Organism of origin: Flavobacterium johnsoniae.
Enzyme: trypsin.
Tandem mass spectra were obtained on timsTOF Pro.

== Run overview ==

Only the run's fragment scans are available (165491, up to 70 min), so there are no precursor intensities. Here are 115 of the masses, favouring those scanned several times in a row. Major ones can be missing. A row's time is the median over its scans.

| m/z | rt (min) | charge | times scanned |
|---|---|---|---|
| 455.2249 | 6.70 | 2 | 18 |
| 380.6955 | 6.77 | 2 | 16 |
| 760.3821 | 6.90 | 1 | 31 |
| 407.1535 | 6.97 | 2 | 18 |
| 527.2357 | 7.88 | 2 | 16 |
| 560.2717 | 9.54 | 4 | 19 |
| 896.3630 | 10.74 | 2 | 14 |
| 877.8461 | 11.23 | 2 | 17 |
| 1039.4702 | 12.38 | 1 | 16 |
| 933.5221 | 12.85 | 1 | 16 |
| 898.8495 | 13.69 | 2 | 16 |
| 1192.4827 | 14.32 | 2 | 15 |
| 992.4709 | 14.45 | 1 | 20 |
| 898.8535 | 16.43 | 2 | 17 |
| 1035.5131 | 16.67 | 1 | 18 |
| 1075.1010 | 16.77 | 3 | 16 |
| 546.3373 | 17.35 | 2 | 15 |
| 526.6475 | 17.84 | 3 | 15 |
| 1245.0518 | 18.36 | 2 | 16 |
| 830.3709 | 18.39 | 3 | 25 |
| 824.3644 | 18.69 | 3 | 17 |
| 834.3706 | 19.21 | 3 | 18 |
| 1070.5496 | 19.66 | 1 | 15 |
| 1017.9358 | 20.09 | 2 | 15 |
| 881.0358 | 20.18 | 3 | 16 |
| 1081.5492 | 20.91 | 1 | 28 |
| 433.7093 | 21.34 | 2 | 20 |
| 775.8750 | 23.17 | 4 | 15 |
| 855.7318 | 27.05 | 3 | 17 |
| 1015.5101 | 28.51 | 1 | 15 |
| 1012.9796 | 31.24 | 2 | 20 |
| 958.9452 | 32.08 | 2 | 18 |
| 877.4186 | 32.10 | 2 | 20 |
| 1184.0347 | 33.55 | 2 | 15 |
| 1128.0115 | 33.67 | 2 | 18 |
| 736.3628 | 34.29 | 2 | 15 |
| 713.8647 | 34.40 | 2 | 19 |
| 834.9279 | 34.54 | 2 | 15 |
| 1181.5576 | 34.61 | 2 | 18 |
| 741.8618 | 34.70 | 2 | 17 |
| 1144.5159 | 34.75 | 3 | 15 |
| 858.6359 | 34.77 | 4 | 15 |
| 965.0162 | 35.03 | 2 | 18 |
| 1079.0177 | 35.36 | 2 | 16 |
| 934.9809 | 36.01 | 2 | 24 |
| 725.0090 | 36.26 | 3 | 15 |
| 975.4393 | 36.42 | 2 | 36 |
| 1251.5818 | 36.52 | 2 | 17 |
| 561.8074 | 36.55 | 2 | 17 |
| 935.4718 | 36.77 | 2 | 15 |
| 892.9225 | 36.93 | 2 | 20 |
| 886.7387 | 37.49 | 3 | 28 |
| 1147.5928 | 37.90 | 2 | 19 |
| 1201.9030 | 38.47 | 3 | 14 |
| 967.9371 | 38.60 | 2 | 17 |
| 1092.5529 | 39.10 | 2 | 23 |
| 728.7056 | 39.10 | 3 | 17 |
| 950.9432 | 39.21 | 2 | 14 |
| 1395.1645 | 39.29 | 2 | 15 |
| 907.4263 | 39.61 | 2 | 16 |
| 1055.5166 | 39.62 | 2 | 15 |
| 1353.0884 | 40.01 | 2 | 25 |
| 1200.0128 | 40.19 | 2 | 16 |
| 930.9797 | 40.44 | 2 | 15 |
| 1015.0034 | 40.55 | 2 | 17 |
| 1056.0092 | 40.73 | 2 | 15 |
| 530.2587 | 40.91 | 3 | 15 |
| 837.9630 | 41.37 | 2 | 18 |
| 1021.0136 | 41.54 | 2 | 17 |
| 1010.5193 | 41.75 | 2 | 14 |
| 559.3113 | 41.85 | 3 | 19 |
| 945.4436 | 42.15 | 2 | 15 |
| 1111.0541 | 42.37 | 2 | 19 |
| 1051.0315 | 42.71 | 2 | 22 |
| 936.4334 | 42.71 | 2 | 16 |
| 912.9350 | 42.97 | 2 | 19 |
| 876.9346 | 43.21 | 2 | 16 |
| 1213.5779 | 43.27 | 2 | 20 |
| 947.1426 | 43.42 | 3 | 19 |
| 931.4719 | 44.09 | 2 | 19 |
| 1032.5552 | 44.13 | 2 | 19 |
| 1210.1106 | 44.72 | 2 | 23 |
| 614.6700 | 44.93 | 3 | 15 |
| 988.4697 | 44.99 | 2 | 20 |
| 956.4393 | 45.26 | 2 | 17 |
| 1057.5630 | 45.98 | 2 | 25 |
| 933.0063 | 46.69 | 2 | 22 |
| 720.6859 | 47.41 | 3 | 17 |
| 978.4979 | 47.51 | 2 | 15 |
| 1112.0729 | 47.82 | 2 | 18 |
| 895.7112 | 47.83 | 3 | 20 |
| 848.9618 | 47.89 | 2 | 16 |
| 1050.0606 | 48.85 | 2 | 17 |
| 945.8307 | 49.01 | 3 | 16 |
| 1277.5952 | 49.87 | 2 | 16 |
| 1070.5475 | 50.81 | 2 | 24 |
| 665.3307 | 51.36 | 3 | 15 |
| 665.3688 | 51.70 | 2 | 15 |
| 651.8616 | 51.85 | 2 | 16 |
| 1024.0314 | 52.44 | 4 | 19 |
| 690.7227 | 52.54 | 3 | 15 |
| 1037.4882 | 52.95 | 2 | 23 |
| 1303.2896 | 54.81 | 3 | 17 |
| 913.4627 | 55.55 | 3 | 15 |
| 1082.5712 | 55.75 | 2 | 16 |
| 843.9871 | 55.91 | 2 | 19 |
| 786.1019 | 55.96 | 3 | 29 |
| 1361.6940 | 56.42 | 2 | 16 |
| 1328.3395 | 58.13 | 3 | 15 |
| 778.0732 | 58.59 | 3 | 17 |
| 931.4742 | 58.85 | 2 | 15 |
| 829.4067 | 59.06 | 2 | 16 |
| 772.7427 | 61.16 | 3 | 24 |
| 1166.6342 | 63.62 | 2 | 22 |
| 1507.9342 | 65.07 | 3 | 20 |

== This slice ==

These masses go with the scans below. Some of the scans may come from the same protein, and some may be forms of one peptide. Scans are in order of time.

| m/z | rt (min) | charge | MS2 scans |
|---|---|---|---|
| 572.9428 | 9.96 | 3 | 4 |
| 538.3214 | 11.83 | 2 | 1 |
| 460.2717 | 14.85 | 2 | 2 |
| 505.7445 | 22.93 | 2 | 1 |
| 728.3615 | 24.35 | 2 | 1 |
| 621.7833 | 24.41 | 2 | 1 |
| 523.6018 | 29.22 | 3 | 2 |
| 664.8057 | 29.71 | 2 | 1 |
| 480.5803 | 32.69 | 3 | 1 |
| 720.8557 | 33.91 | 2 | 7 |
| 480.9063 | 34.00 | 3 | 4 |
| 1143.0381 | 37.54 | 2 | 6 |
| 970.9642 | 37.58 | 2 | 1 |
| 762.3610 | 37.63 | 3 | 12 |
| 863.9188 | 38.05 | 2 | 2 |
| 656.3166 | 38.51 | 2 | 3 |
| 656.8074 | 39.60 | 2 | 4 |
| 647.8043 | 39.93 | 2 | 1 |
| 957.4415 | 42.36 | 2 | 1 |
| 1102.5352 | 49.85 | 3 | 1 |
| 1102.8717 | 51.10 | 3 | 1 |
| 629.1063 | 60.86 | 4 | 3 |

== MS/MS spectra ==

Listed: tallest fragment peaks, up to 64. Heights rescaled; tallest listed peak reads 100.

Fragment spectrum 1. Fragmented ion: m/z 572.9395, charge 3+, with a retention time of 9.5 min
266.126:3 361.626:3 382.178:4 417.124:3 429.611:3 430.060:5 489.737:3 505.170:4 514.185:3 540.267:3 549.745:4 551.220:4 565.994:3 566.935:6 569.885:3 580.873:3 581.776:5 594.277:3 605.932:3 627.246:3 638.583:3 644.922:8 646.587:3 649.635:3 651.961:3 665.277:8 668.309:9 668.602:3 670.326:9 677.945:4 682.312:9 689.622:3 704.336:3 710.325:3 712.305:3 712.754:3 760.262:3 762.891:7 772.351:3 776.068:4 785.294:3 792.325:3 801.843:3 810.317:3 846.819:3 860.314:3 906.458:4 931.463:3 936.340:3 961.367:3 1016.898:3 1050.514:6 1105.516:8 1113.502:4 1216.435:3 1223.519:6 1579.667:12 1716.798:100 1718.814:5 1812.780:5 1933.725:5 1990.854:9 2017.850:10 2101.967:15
Matches: {"HGFGGVGQATH(cam)GQHNR": "doubtful", "HGFGGVGQATHGQH(cam)NR": "doubtful"}
Source protein: Large ribosomal subunit protein uL3 (rplC, A5FMY1), if the peptide is right
Fragment ions for the leading candidate:
1105.516 y9
581.776 y10^2
594.277 b7-H2O
566.935 precursor-H2O^3
1716.798 precursor

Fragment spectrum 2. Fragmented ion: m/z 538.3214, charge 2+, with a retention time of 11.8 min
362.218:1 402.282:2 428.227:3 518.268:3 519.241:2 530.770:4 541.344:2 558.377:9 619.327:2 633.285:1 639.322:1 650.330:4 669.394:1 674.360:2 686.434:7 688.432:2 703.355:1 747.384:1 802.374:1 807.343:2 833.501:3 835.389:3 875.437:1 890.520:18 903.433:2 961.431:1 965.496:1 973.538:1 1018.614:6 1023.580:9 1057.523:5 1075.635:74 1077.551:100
Matches: {"GKGFQGVVKR": "confident"}
Source protein: Large ribosomal subunit protein uL3 (rplC, A5FMY1)
Fragment ions:
402.282 y3
558.377 y5
686.434 y6
833.501 y7
890.520 y8
1018.614 y9
518.268 b5
674.360 b7
541.344 y5-NH3
669.394 y6-NH3
1075.635 precursor
Apparently also in the isolation window: VGDRPGGYTR/2 at m/z 539.28, with b4 428.227, b7 639.322, y6 650.330, b9 903.433

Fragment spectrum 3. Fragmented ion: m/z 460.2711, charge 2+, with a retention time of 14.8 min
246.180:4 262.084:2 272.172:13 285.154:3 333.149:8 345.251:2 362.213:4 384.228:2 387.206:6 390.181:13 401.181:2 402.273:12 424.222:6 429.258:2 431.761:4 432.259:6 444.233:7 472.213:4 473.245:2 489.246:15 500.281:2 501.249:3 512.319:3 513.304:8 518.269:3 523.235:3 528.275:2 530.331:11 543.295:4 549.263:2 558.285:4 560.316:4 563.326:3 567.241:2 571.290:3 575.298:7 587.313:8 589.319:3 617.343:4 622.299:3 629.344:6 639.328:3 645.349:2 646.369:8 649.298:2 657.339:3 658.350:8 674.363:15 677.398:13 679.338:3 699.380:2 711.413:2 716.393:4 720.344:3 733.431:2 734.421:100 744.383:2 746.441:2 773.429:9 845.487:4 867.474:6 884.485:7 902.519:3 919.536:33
Compared with scan 2, this peptide measures about 156.10 Da lighter. Shared peaks include that scan's b5 and b7. Moved by the same mass: that scan's y3 to 246.180 (y2 here), y5 to 402.273 (y4 here), y6 to 530.331 (y5 here), y7 to 677.398 (y6 here), y8 to 734.421 (y7 here).
Matches: {"GKGFQGVVK": "confident"}
Source protein: Large ribosomal subunit protein uL3 (rplC, A5FMY1)
Fragment ions:
246.180 y2
345.251 y3
402.273 y4
530.331 y5
677.398 y6
734.421 y7
431.761 y8^2
518.269 b5
575.298 b6
674.363 b7
773.429 b8
513.304 y5-NH3
845.487 y8-NH3
501.249 b5-NH3
657.339 b7-NH3
646.369 a7
919.536 precursor
285.154 internal QGV
390.181 internal GFQG

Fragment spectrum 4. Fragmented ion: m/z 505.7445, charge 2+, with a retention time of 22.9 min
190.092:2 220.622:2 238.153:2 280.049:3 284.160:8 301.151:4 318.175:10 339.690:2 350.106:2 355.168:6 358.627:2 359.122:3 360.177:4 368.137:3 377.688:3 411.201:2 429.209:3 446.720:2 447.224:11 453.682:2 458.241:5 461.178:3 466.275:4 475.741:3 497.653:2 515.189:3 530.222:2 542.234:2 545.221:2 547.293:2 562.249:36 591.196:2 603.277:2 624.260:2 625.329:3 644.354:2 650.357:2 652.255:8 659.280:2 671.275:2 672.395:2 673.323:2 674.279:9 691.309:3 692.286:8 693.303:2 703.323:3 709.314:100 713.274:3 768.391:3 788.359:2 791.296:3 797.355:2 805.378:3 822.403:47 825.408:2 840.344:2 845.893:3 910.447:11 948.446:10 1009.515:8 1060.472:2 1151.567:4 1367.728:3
Matches: {"TSIFDENGK": "confident"}
Source protein: Large ribosomal subunit protein uL3 (rplC, A5FMY1)
Fragment ions:
318.175 y3
447.224 y4
562.249 y5
709.314 y6
355.168 y6^2
822.403 y7
693.303 b6
301.151 y3-NH3
429.209 y4-H2O
545.221 y5-NH3
691.309 y6-H2O
692.286 y6-NH3
805.378 y7-NH3
284.160 b3-H2O
359.122 internal DEN

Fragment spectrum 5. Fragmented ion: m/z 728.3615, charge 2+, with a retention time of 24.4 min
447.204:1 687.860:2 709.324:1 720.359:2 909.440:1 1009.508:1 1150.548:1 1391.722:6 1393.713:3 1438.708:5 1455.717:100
Matches: {"KIGM(ox)TSIFDENGK": "fairly confident"}
Source protein: Large ribosomal subunit protein uL3 (rplC, A5FMY1)
Fragment ions:
709.324 y6
909.440 y8
1009.508 b9
1455.717 precursor

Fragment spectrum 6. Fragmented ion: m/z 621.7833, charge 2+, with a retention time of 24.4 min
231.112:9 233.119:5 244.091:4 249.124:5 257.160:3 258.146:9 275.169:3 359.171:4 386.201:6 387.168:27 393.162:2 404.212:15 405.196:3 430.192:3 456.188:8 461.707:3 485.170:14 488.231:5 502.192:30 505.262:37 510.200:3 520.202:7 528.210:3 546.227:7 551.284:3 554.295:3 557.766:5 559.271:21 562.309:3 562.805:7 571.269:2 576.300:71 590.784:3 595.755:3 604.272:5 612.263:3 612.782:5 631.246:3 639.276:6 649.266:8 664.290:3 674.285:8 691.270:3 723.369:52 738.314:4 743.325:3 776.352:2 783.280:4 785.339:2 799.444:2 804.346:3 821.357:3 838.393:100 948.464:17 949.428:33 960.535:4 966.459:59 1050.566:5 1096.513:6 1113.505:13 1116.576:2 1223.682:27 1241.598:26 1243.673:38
Matches: {"EFQDFATEQK": "confident"}
Source protein: Large ribosomal subunit protein uL3 (rplC, A5FMY1)
Fragment ions:
275.169 y2
404.212 y3
505.262 y4
576.300 y5
723.369 y6
838.393 y7
966.459 y8
1113.505 y9
520.202 b4
738.314 b6
257.160 y2-H2O
258.146 y2-NH3
386.201 y3-H2O
488.231 y4-NH3
559.271 y5-NH3
949.428 y8-NH3
1096.513 y9-NH3
387.168 b3-H2O
502.192 b4-H2O
649.266 b5-H2O
821.357 b7-H2O
249.124 a2
612.782 precursor-H2O^2
244.091 internal QD
430.192 internal ATEQ

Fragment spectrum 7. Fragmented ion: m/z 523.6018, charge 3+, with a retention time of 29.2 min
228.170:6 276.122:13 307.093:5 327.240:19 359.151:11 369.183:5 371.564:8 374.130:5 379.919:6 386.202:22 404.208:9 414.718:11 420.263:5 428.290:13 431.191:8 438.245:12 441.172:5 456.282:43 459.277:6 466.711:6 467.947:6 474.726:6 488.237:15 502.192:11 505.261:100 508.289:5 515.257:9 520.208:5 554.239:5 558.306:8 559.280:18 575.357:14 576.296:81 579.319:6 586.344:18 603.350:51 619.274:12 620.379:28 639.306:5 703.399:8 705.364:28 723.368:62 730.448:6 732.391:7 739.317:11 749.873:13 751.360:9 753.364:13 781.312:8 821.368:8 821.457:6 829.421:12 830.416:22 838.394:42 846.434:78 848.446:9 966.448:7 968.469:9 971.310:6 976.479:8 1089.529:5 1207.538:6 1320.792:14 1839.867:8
Against scan 6, this peptide measures about 326.23 Da heavier. Recurring here: scan 6's y3, y4, y5, y6, y7 and y8. Shifted by that mass: that scan's b4 to 846.434 (b7 here).
Matches: {"KVVEFQDFATEQK": "confident"}
Source protein: Large ribosomal subunit protein uL3 (rplC, A5FMY1)
Fragment ions:
404.208 y3
505.261 y4
576.296 y5
723.368 y6
838.394 y7
966.448 y8
228.170 b2
327.240 b3
456.282 b4
603.350 b5
846.434 b7
386.202 y3-H2O
488.237 y4-NH3
705.364 y6-H2O
821.368 y7-NH3
474.726 y8-H2O^2
414.718 b7-H2O^2
976.479 b8-NH3
639.306 b11-NH3^2
575.357 a5

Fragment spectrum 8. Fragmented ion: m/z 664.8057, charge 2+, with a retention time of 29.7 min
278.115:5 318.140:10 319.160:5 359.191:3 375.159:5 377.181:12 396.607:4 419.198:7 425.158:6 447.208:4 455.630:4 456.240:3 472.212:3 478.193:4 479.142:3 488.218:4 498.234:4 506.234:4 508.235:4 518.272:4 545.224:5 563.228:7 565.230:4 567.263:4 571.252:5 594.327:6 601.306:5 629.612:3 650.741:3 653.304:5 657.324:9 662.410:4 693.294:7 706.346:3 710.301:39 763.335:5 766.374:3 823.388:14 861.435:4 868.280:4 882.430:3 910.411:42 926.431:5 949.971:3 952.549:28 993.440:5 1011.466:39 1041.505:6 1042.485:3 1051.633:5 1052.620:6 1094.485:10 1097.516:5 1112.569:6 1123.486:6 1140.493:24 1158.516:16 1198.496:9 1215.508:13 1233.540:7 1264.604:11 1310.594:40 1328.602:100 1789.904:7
Matches: {"IGM(ox)TSIFDEN(deam)GK": "fairly confident"}
Source protein: Large ribosomal subunit protein uL3 (rplC, A5FMY1)
Fragment ions:
319.160 y3
563.228 y5
710.301 y6
823.388 y7
910.411 y8
1011.466 y9
1158.516 y10
1215.508 y11
419.198 b4
506.234 b5
766.374 b7
545.224 y5-H2O
993.440 y9-H2O
1140.493 y10-H2O
1198.496 y11-NH3
488.218 b5-H2O
601.306 b6-H2O
1328.602 precursor

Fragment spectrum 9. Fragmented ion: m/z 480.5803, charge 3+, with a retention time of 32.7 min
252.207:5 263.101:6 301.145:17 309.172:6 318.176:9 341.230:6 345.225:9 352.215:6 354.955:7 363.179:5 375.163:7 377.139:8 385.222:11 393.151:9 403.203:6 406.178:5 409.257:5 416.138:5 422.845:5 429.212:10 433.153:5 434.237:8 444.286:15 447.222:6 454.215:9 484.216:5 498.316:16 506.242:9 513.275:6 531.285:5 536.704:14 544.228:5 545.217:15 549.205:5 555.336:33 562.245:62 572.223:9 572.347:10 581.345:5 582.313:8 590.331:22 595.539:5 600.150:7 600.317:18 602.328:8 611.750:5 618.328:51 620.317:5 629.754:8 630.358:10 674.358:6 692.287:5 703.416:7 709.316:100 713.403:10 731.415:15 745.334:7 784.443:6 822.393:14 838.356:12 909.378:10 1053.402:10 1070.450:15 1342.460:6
Against scan 4, this peptide measures about 429.24 Da heavier. Shared peaks include scan 4's y3, y4, y5, y6 and y7.
Matches: {"KIGMTSIFDENGK": "fairly confident"}
Source protein: Large ribosomal subunit protein uL3 (rplC, A5FMY1)
Fragment ions:
318.176 y3
447.222 y4
562.245 y5
709.316 y6
822.393 y7
618.328 b6
731.415 b7
301.145 y3-NH3
429.212 y4-H2O
544.228 y5-H2O
545.217 y5-NH3
692.287 y6-NH3
600.317 b6-H2O
713.403 b7-H2O
590.331 a6
703.416 a7
263.101 internal FD
403.203 internal IGMT
416.138 internal DENG

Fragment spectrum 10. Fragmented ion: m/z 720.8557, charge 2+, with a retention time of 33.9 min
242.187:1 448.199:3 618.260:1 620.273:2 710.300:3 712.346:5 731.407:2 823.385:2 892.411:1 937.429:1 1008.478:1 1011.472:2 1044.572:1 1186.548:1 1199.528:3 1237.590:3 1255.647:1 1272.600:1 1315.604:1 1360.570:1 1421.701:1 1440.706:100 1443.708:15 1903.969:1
Relative to scan 9, the neutral mass is about 0.98 Da heavier. Shared peaks include scan 9's b7. Shifted by that mass: that scan's y4 to 448.199, y6 to 710.300, y7 to 823.385.
Matches: {"KIGMTSIFDEN(deam)GK": "fairly confident"}
Source protein: Large ribosomal subunit protein uL3 (rplC, A5FMY1)
Fragment ions:
448.199 y4
710.300 y6
823.385 y7
1011.472 y9
1199.528 y11
242.187 b2
731.407 b7
1237.590 b11
892.411 y8-H2O
712.346 precursor-NH3^2
1440.706 precursor

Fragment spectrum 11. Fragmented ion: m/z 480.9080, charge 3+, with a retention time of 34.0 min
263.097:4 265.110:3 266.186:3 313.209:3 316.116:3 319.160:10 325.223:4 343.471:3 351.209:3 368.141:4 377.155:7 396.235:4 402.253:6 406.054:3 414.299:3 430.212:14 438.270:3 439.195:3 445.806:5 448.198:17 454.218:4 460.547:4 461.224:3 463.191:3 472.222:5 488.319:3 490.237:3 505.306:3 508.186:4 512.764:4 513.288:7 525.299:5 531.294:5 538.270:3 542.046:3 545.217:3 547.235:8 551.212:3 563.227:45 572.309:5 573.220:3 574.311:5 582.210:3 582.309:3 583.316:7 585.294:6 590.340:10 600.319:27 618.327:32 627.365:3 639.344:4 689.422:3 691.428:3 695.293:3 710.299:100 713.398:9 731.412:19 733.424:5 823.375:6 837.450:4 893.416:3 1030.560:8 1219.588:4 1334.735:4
The same neutral mass as scan 10, at another charge and at about the same time. The peaks in common include that scan's b7, y4, y6 and y7.
Matches: {"KIGMTSIFDEN(deam)GK": "fairly confident"}
Source protein: Large ribosomal subunit protein uL3 (rplC, A5FMY1)
Fragment ions:
319.160 y3
448.198 y4
563.227 y5
710.299 y6
823.375 y7
531.294 b5
618.327 b6
731.412 b7
545.217 y5-H2O
513.288 b5-H2O
600.319 b6-H2O
713.398 b7-H2O

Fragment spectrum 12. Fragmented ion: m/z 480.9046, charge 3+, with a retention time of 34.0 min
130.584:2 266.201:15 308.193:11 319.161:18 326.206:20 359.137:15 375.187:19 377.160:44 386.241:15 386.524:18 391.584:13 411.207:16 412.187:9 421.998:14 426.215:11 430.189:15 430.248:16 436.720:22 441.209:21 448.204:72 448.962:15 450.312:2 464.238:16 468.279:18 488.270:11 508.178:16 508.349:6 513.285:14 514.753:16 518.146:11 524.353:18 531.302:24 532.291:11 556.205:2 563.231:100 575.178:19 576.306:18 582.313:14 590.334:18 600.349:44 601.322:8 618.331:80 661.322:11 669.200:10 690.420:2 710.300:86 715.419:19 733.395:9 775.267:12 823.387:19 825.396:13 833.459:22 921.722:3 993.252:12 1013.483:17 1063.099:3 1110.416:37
Same neutral mass as scan 10, in a different charge state and at about the same time. Recurring here: that scan's y4, y6 and y7.
Matches: {"KIGMTSIFDEN(deam)GK": "fairly confident"}
Source protein: Large ribosomal subunit protein uL3 (rplC, A5FMY1)
Fragment ions:
319.161 y3
448.204 y4
563.231 y5
710.300 y6
823.387 y7
430.248 b4
618.331 b6
430.189 y4-H2O
513.285 b5-H2O
590.334 a6

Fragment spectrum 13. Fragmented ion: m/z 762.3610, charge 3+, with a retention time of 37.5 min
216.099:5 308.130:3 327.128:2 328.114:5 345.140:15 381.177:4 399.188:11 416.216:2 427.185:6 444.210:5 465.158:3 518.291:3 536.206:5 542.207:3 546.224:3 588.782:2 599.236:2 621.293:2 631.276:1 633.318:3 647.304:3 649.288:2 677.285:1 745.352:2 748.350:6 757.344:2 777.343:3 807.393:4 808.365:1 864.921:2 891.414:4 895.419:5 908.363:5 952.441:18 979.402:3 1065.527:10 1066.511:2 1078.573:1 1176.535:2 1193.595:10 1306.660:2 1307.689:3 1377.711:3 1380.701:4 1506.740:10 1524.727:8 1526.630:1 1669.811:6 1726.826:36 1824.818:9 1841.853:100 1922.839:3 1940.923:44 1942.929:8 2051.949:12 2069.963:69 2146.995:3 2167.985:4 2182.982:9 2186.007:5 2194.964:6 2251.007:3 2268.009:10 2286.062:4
Matches: {"TNEVDGYEALQLGFDDKNEK": "confident"}
Source protein: Large ribosomal subunit protein uL3 (rplC, A5FMY1)
Fragment ions:
518.291 y4
633.318 y5
748.350 y6
895.419 y7
952.441 y8
1065.527 y9
1193.595 y10
1306.660 y11
1377.711 y12
1506.740 y13
1669.811 y14
1726.826 y15
1841.853 y16
1940.923 y17
2069.963 y18
216.099 b2
345.140 b3
444.210 b4
908.363 b8
979.402 b9
1176.535 y10-NH3
588.782 y10-NH3^2
745.352 y13-NH3^2
1824.818 y16-NH3
2051.949 y18-H2O
327.128 b3-H2O
328.114 b3-NH3
427.185 b4-NH3
542.207 b5-NH3
599.236 b6-NH3
416.216 a4

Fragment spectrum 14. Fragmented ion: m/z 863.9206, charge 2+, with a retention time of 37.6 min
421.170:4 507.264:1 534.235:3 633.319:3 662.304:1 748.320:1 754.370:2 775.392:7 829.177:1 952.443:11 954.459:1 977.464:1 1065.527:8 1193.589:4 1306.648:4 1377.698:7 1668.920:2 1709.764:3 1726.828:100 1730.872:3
Compared with scan 13, the neutral mass is about 558.23 Da lighter. The peaks in common include that scan's y5, y8, y9, y10, y11 and y12. Moved by the same mass: that scan's b9 to 421.170 (b4 here).
Matches: {"GYEALQLGFDDKNEK": "fairly confident"}
Source protein: Large ribosomal subunit protein uL3 (rplC, A5FMY1)
Fragment ions:
633.319 y5
952.443 y8
1065.527 y9
1193.589 y10
1306.648 y11
1377.698 y12
421.170 b4
662.304 b6
775.392 b7
1726.828 precursor

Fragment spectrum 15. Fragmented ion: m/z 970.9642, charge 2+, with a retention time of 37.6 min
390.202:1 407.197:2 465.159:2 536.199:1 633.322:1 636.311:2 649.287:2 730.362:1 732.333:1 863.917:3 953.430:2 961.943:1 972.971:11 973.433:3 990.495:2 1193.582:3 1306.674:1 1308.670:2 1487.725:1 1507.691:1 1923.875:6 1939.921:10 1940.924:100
Matches: {"VDGYEALQLGFDDKNEK": "fairly confident"}
Source protein: Large ribosomal subunit protein uL3 (rplC, A5FMY1)
Fragment ions:
390.202 y3
633.322 y5
1306.674 y11
863.917 y15^2
1193.582 b11
961.943 precursor-H2O^2
1940.924 precursor

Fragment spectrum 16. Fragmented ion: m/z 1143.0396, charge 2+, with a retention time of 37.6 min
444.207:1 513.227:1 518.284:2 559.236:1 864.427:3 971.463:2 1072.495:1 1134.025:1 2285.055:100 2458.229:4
Matches: {"TNEVDGYEALQLGFDDKNEK": "tentative"}
Source protein: Large ribosomal subunit protein uL3 (rplC, A5FMY1), if the peptide is right
Fragment ions:
518.284 y4
444.207 b4
559.236 b5
1134.025 precursor-H2O^2
2285.055 precursor

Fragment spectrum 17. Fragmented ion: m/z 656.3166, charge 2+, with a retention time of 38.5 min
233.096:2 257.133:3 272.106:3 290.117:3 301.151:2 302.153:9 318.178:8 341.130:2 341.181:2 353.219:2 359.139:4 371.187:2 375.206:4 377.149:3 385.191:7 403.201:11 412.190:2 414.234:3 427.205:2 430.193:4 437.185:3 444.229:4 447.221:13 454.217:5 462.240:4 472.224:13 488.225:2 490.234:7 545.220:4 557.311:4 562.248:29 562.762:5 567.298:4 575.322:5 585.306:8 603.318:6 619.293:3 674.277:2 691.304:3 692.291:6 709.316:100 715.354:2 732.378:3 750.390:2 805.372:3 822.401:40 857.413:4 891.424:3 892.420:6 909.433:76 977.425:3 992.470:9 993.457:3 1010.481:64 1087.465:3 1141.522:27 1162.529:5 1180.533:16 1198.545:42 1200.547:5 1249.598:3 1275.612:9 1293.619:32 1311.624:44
Compared with scan 9, the neutral mass is about 128.10 Da lighter. Recurring here: that scan's y3, y4, y5, y6 and y7. Moved by the same mass: that scan's b6 to 490.234 (b5 here), b7 to 603.318 (b6 here).
Matches: {"IGMTSIFDENGK": "confident"}
Source protein: Large ribosomal subunit protein uL3 (rplC, A5FMY1)
Fragment ions:
318.178 y3
447.221 y4
562.248 y5
709.316 y6
822.401 y7
909.433 y8
1010.481 y9
1141.522 y10
1198.545 y11
302.153 b3
403.201 b4
490.234 b5
603.318 b6
750.390 b7
301.151 y3-NH3
430.193 y4-NH3
545.220 y5-NH3
691.304 y6-H2O
692.291 y6-NH3
805.372 y7-NH3
891.424 y8-H2O
992.470 y9-H2O
993.457 y9-NH3
1180.533 y11-H2O
385.191 b4-H2O
472.224 b5-H2O
585.306 b6-H2O
732.378 b7-H2O
375.206 a4
462.240 a5
575.322 a6
1311.624 precursor
233.096 internal MT
272.106 internal GMT-H2O
290.117 internal GMT
377.149 internal GMTS

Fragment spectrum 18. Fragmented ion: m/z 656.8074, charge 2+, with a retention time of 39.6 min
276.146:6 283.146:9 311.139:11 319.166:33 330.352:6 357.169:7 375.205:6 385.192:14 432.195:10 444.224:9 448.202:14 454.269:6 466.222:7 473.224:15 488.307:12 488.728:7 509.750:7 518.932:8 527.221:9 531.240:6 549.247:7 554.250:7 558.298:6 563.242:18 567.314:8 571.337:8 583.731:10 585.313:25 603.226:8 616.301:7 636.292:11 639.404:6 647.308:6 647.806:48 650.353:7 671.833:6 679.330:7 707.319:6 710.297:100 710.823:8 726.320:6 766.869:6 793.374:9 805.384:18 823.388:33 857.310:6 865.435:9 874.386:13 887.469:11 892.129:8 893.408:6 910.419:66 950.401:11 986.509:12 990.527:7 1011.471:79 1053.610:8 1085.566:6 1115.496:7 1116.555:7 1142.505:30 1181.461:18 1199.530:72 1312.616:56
Against scan 17, this peptide measures about 0.98 Da heavier. Moved by the same mass: that scan's y3 to 319.166, y4 to 448.202, y5 to 563.242, y6 to 710.297, y7 to 823.388.
Matches: {"IGMTSIFDEN(deam)GK": "fairly confident"}
Source protein: Large ribosomal subunit protein uL3 (rplC, A5FMY1)
Fragment ions:
319.166 y3
448.202 y4
563.242 y5
710.297 y6
823.388 y7
910.419 y8
1011.471 y9
1142.505 y10
1199.530 y11
805.384 y7-H2O
385.192 b4-H2O
585.313 b6-H2O
647.806 precursor-H2O^2
1312.616 precursor

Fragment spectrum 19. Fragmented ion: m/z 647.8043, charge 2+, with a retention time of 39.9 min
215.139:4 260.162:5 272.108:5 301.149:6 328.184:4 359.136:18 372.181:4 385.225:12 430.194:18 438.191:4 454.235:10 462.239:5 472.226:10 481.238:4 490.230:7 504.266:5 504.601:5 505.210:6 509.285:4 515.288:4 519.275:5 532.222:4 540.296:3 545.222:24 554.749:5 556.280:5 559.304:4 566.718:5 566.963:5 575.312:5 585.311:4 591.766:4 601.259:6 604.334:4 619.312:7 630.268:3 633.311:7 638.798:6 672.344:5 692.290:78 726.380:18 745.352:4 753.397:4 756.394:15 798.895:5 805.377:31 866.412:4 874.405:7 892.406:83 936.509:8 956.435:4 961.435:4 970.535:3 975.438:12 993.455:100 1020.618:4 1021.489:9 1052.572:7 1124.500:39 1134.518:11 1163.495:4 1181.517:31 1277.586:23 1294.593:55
Relative to scan 17, this peptide measures about 17.02 Da lighter. The peaks in common include scan 17's b5. Shifted by that mass: that scan's y3 to 301.149, y4 to 430.194, y5 to 545.222, y6 to 692.290, y7 to 805.377.
Matches: {"IGMTSIFDEN(-nh3)GK": "leaning"}
Source protein: Large ribosomal subunit protein uL3 (rplC, A5FMY1), if the peptide is right
Fragment ions:
301.149 y3
430.194 y4
545.222 y5
692.290 y6
805.377 y7
892.406 y8
993.455 y9
1124.500 y10
1181.517 y11
490.230 b5
438.191 y8-NH3^2
975.438 y9-H2O
472.226 b5-H2O
585.311 b6-H2O
462.239 a5
638.798 precursor-H2O^2
1294.593 precursor

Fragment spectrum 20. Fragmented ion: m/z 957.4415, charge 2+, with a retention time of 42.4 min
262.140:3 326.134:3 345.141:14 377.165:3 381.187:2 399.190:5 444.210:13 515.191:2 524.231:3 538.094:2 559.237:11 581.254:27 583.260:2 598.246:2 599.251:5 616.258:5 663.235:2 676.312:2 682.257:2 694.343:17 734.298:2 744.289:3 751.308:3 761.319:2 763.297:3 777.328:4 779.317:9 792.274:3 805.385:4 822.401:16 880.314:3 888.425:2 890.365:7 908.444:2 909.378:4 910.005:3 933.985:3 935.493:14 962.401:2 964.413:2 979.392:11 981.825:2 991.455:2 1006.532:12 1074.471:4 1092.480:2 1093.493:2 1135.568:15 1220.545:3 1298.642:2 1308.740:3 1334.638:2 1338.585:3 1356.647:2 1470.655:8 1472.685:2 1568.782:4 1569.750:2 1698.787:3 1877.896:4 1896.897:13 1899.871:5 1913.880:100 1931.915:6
Compared with scan 13, this peptide measures about 371.19 Da lighter. Recurring here: scan 13's b3, b4 and b9. Moved by the same mass: scan 13's y6 to 377.165 (y3 here), y7 to 524.231 (y4 here), y8 to 581.254 (y5 here), y9 to 694.343 (y6 here), y10 to 822.401 (y7 here).
Matches: {"TNEVDGYEALQLGFDDK": "confident"}
Source protein: Large ribosomal subunit protein uL3 (rplC, A5FMY1)
Fragment ions:
262.140 y2
377.165 y3
524.231 y4
581.254 y5
694.343 y6
822.401 y7
935.493 y8
1006.532 y9
1135.568 y10
1298.642 y11
1470.655 y13
1569.750 y14
1698.787 y15
345.141 b3
444.210 b4
559.237 b5
616.258 b6
779.317 b7
979.392 b9
1092.480 b10
1220.545 b11
805.385 y7-NH3
598.246 b6-H2O
761.319 b7-H2O
890.365 b8-H2O
1074.471 b10-H2O
1913.880 precursor
1093.493 b10 M+1

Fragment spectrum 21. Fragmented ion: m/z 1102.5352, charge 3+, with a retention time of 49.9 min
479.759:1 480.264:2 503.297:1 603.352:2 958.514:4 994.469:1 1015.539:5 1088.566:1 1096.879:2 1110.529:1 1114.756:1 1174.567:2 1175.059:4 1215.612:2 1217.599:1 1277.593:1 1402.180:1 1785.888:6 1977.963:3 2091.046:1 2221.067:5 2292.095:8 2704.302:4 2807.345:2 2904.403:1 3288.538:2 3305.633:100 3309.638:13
Matches: {"IGMTSIFDENGKNIPC(cam)TVIEAGPC(cam)VVTQVR": "fairly confident"}
Source protein: Large ribosomal subunit protein uL3 (rplC, A5FMY1)
Fragment ions:
503.297 y4
958.514 y8
479.759 y8^2
1015.539 y9
1215.612 y11
1785.888 y16
994.469 b9
1977.963 b18
2091.046 b19
1110.529 b20^2
1174.567 b22^2
2704.302 b25
1402.180 b26^2
2904.403 b27
1096.879 precursor-NH3^3
3305.633 precursor
1175.059 b22^2 M+1

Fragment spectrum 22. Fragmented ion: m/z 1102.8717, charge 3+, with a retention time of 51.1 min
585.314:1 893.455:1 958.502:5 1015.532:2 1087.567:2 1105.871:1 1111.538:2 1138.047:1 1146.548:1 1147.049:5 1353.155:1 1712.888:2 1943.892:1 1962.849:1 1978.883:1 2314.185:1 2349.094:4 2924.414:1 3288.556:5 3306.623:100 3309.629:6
Matches: {"IGMTSIFDEN(deam)GKNIPC(cam)TVIEAGPC(cam)VVTQVR": "tentative", "IGMTSIFDENGKN(deam)IPC(cam)TVIEAGPC(cam)VVTQVR": "doubtful"}
Source protein: Large ribosomal subunit protein uL3 (rplC, A5FMY1), if the peptide is right
Fragment ions for the leading candidate:
958.502 y8
1015.532 y9
893.455 y16^2
1146.548 b21^2
2349.094 b22
1353.155 b25^2
585.314 b6-H2O
1138.047 b21-NH3^2
3306.623 precursor

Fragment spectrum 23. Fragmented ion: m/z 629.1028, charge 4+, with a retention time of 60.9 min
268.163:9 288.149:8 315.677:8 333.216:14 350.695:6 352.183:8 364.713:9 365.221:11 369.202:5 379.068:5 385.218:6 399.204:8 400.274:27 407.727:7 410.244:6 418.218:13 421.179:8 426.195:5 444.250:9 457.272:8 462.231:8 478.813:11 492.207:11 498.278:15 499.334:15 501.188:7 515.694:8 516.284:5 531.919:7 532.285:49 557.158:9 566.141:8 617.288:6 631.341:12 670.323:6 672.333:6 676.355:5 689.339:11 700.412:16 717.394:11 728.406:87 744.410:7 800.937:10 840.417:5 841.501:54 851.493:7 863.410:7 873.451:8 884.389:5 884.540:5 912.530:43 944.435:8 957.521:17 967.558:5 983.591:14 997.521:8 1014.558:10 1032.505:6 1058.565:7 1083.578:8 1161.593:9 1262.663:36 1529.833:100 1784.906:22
Matches: unassigned
Part of the spectrum fits: RLDFPVLAAPAVTFGDITEVPKR/4 at m/z 628.85, with b3 385.218, y4 499.334, b4 532.285, b6 728.406, b8 912.530, y9 1014.558, y14 1529.833

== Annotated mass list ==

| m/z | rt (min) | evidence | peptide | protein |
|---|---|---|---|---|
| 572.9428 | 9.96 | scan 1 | HGFGGVGQATH(cam)GQHNR (only a guess) | rplC, if the peptide is right |
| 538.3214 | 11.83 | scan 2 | GKGFQGVVKR | rplC |
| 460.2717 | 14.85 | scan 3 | GKGFQGVVK | rplC |
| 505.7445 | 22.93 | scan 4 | TSIFDENGK | rplC |
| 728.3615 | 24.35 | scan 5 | KIGM(ox)TSIFDENGK | rplC |
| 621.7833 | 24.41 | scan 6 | EFQDFATEQK | rplC |
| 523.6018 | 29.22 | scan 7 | KVVEFQDFATEQK | rplC |
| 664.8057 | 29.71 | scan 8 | IGM(ox)TSIFDEN(deam)GK | rplC |
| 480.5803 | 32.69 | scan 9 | KIGMTSIFDENGK | rplC |
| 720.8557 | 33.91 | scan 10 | KIGMTSIFDEN(deam)GK | rplC |
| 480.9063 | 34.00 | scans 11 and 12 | KIGMTSIFDEN(deam)GK | rplC |
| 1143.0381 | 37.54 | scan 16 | TNEVDGYEALQLGFDDKNEK (uncertain) | rplC, if the peptide is right |
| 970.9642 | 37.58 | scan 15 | VDGYEALQLGFDDKNEK | rplC |
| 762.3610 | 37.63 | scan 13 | TNEVDGYEALQLGFDDKNEK | rplC |
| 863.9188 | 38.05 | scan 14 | GYEALQLGFDDKNEK | rplC |
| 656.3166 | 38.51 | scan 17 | IGMTSIFDENGK | rplC |
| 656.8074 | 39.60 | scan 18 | IGMTSIFDEN(deam)GK | rplC |
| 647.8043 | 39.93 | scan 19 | IGMTSIFDEN(-nh3)GK (uncertain) | rplC, if the peptide is right |
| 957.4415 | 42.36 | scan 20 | TNEVDGYEALQLGFDDK | rplC |
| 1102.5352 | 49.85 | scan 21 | IGMTSIFDENGKNIPC(cam)TVIEAGPC(cam)VVTQVR | rplC |
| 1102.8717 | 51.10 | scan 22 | IGMTSIFDEN(deam)GKNIPC(cam)TVIEAGPC(cam)VVTQVR (only a guess) | rplC, if the peptide is right |
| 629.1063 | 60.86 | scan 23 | unlabelled | - |

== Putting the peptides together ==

- Scans 2, 3, 4, 5, 6, 7, 8, 9, 10, 11, 12, 13, 14, 15, 17, 18, 20 and 21: 12 peptides of Large ribosomal subunit protein uL3 (rplC, A5FMY1). These scans cover residues 8-58, 78-90 and 114-123 of its 205 residues. Scans 1, 16, 19 and 22 may belong here too.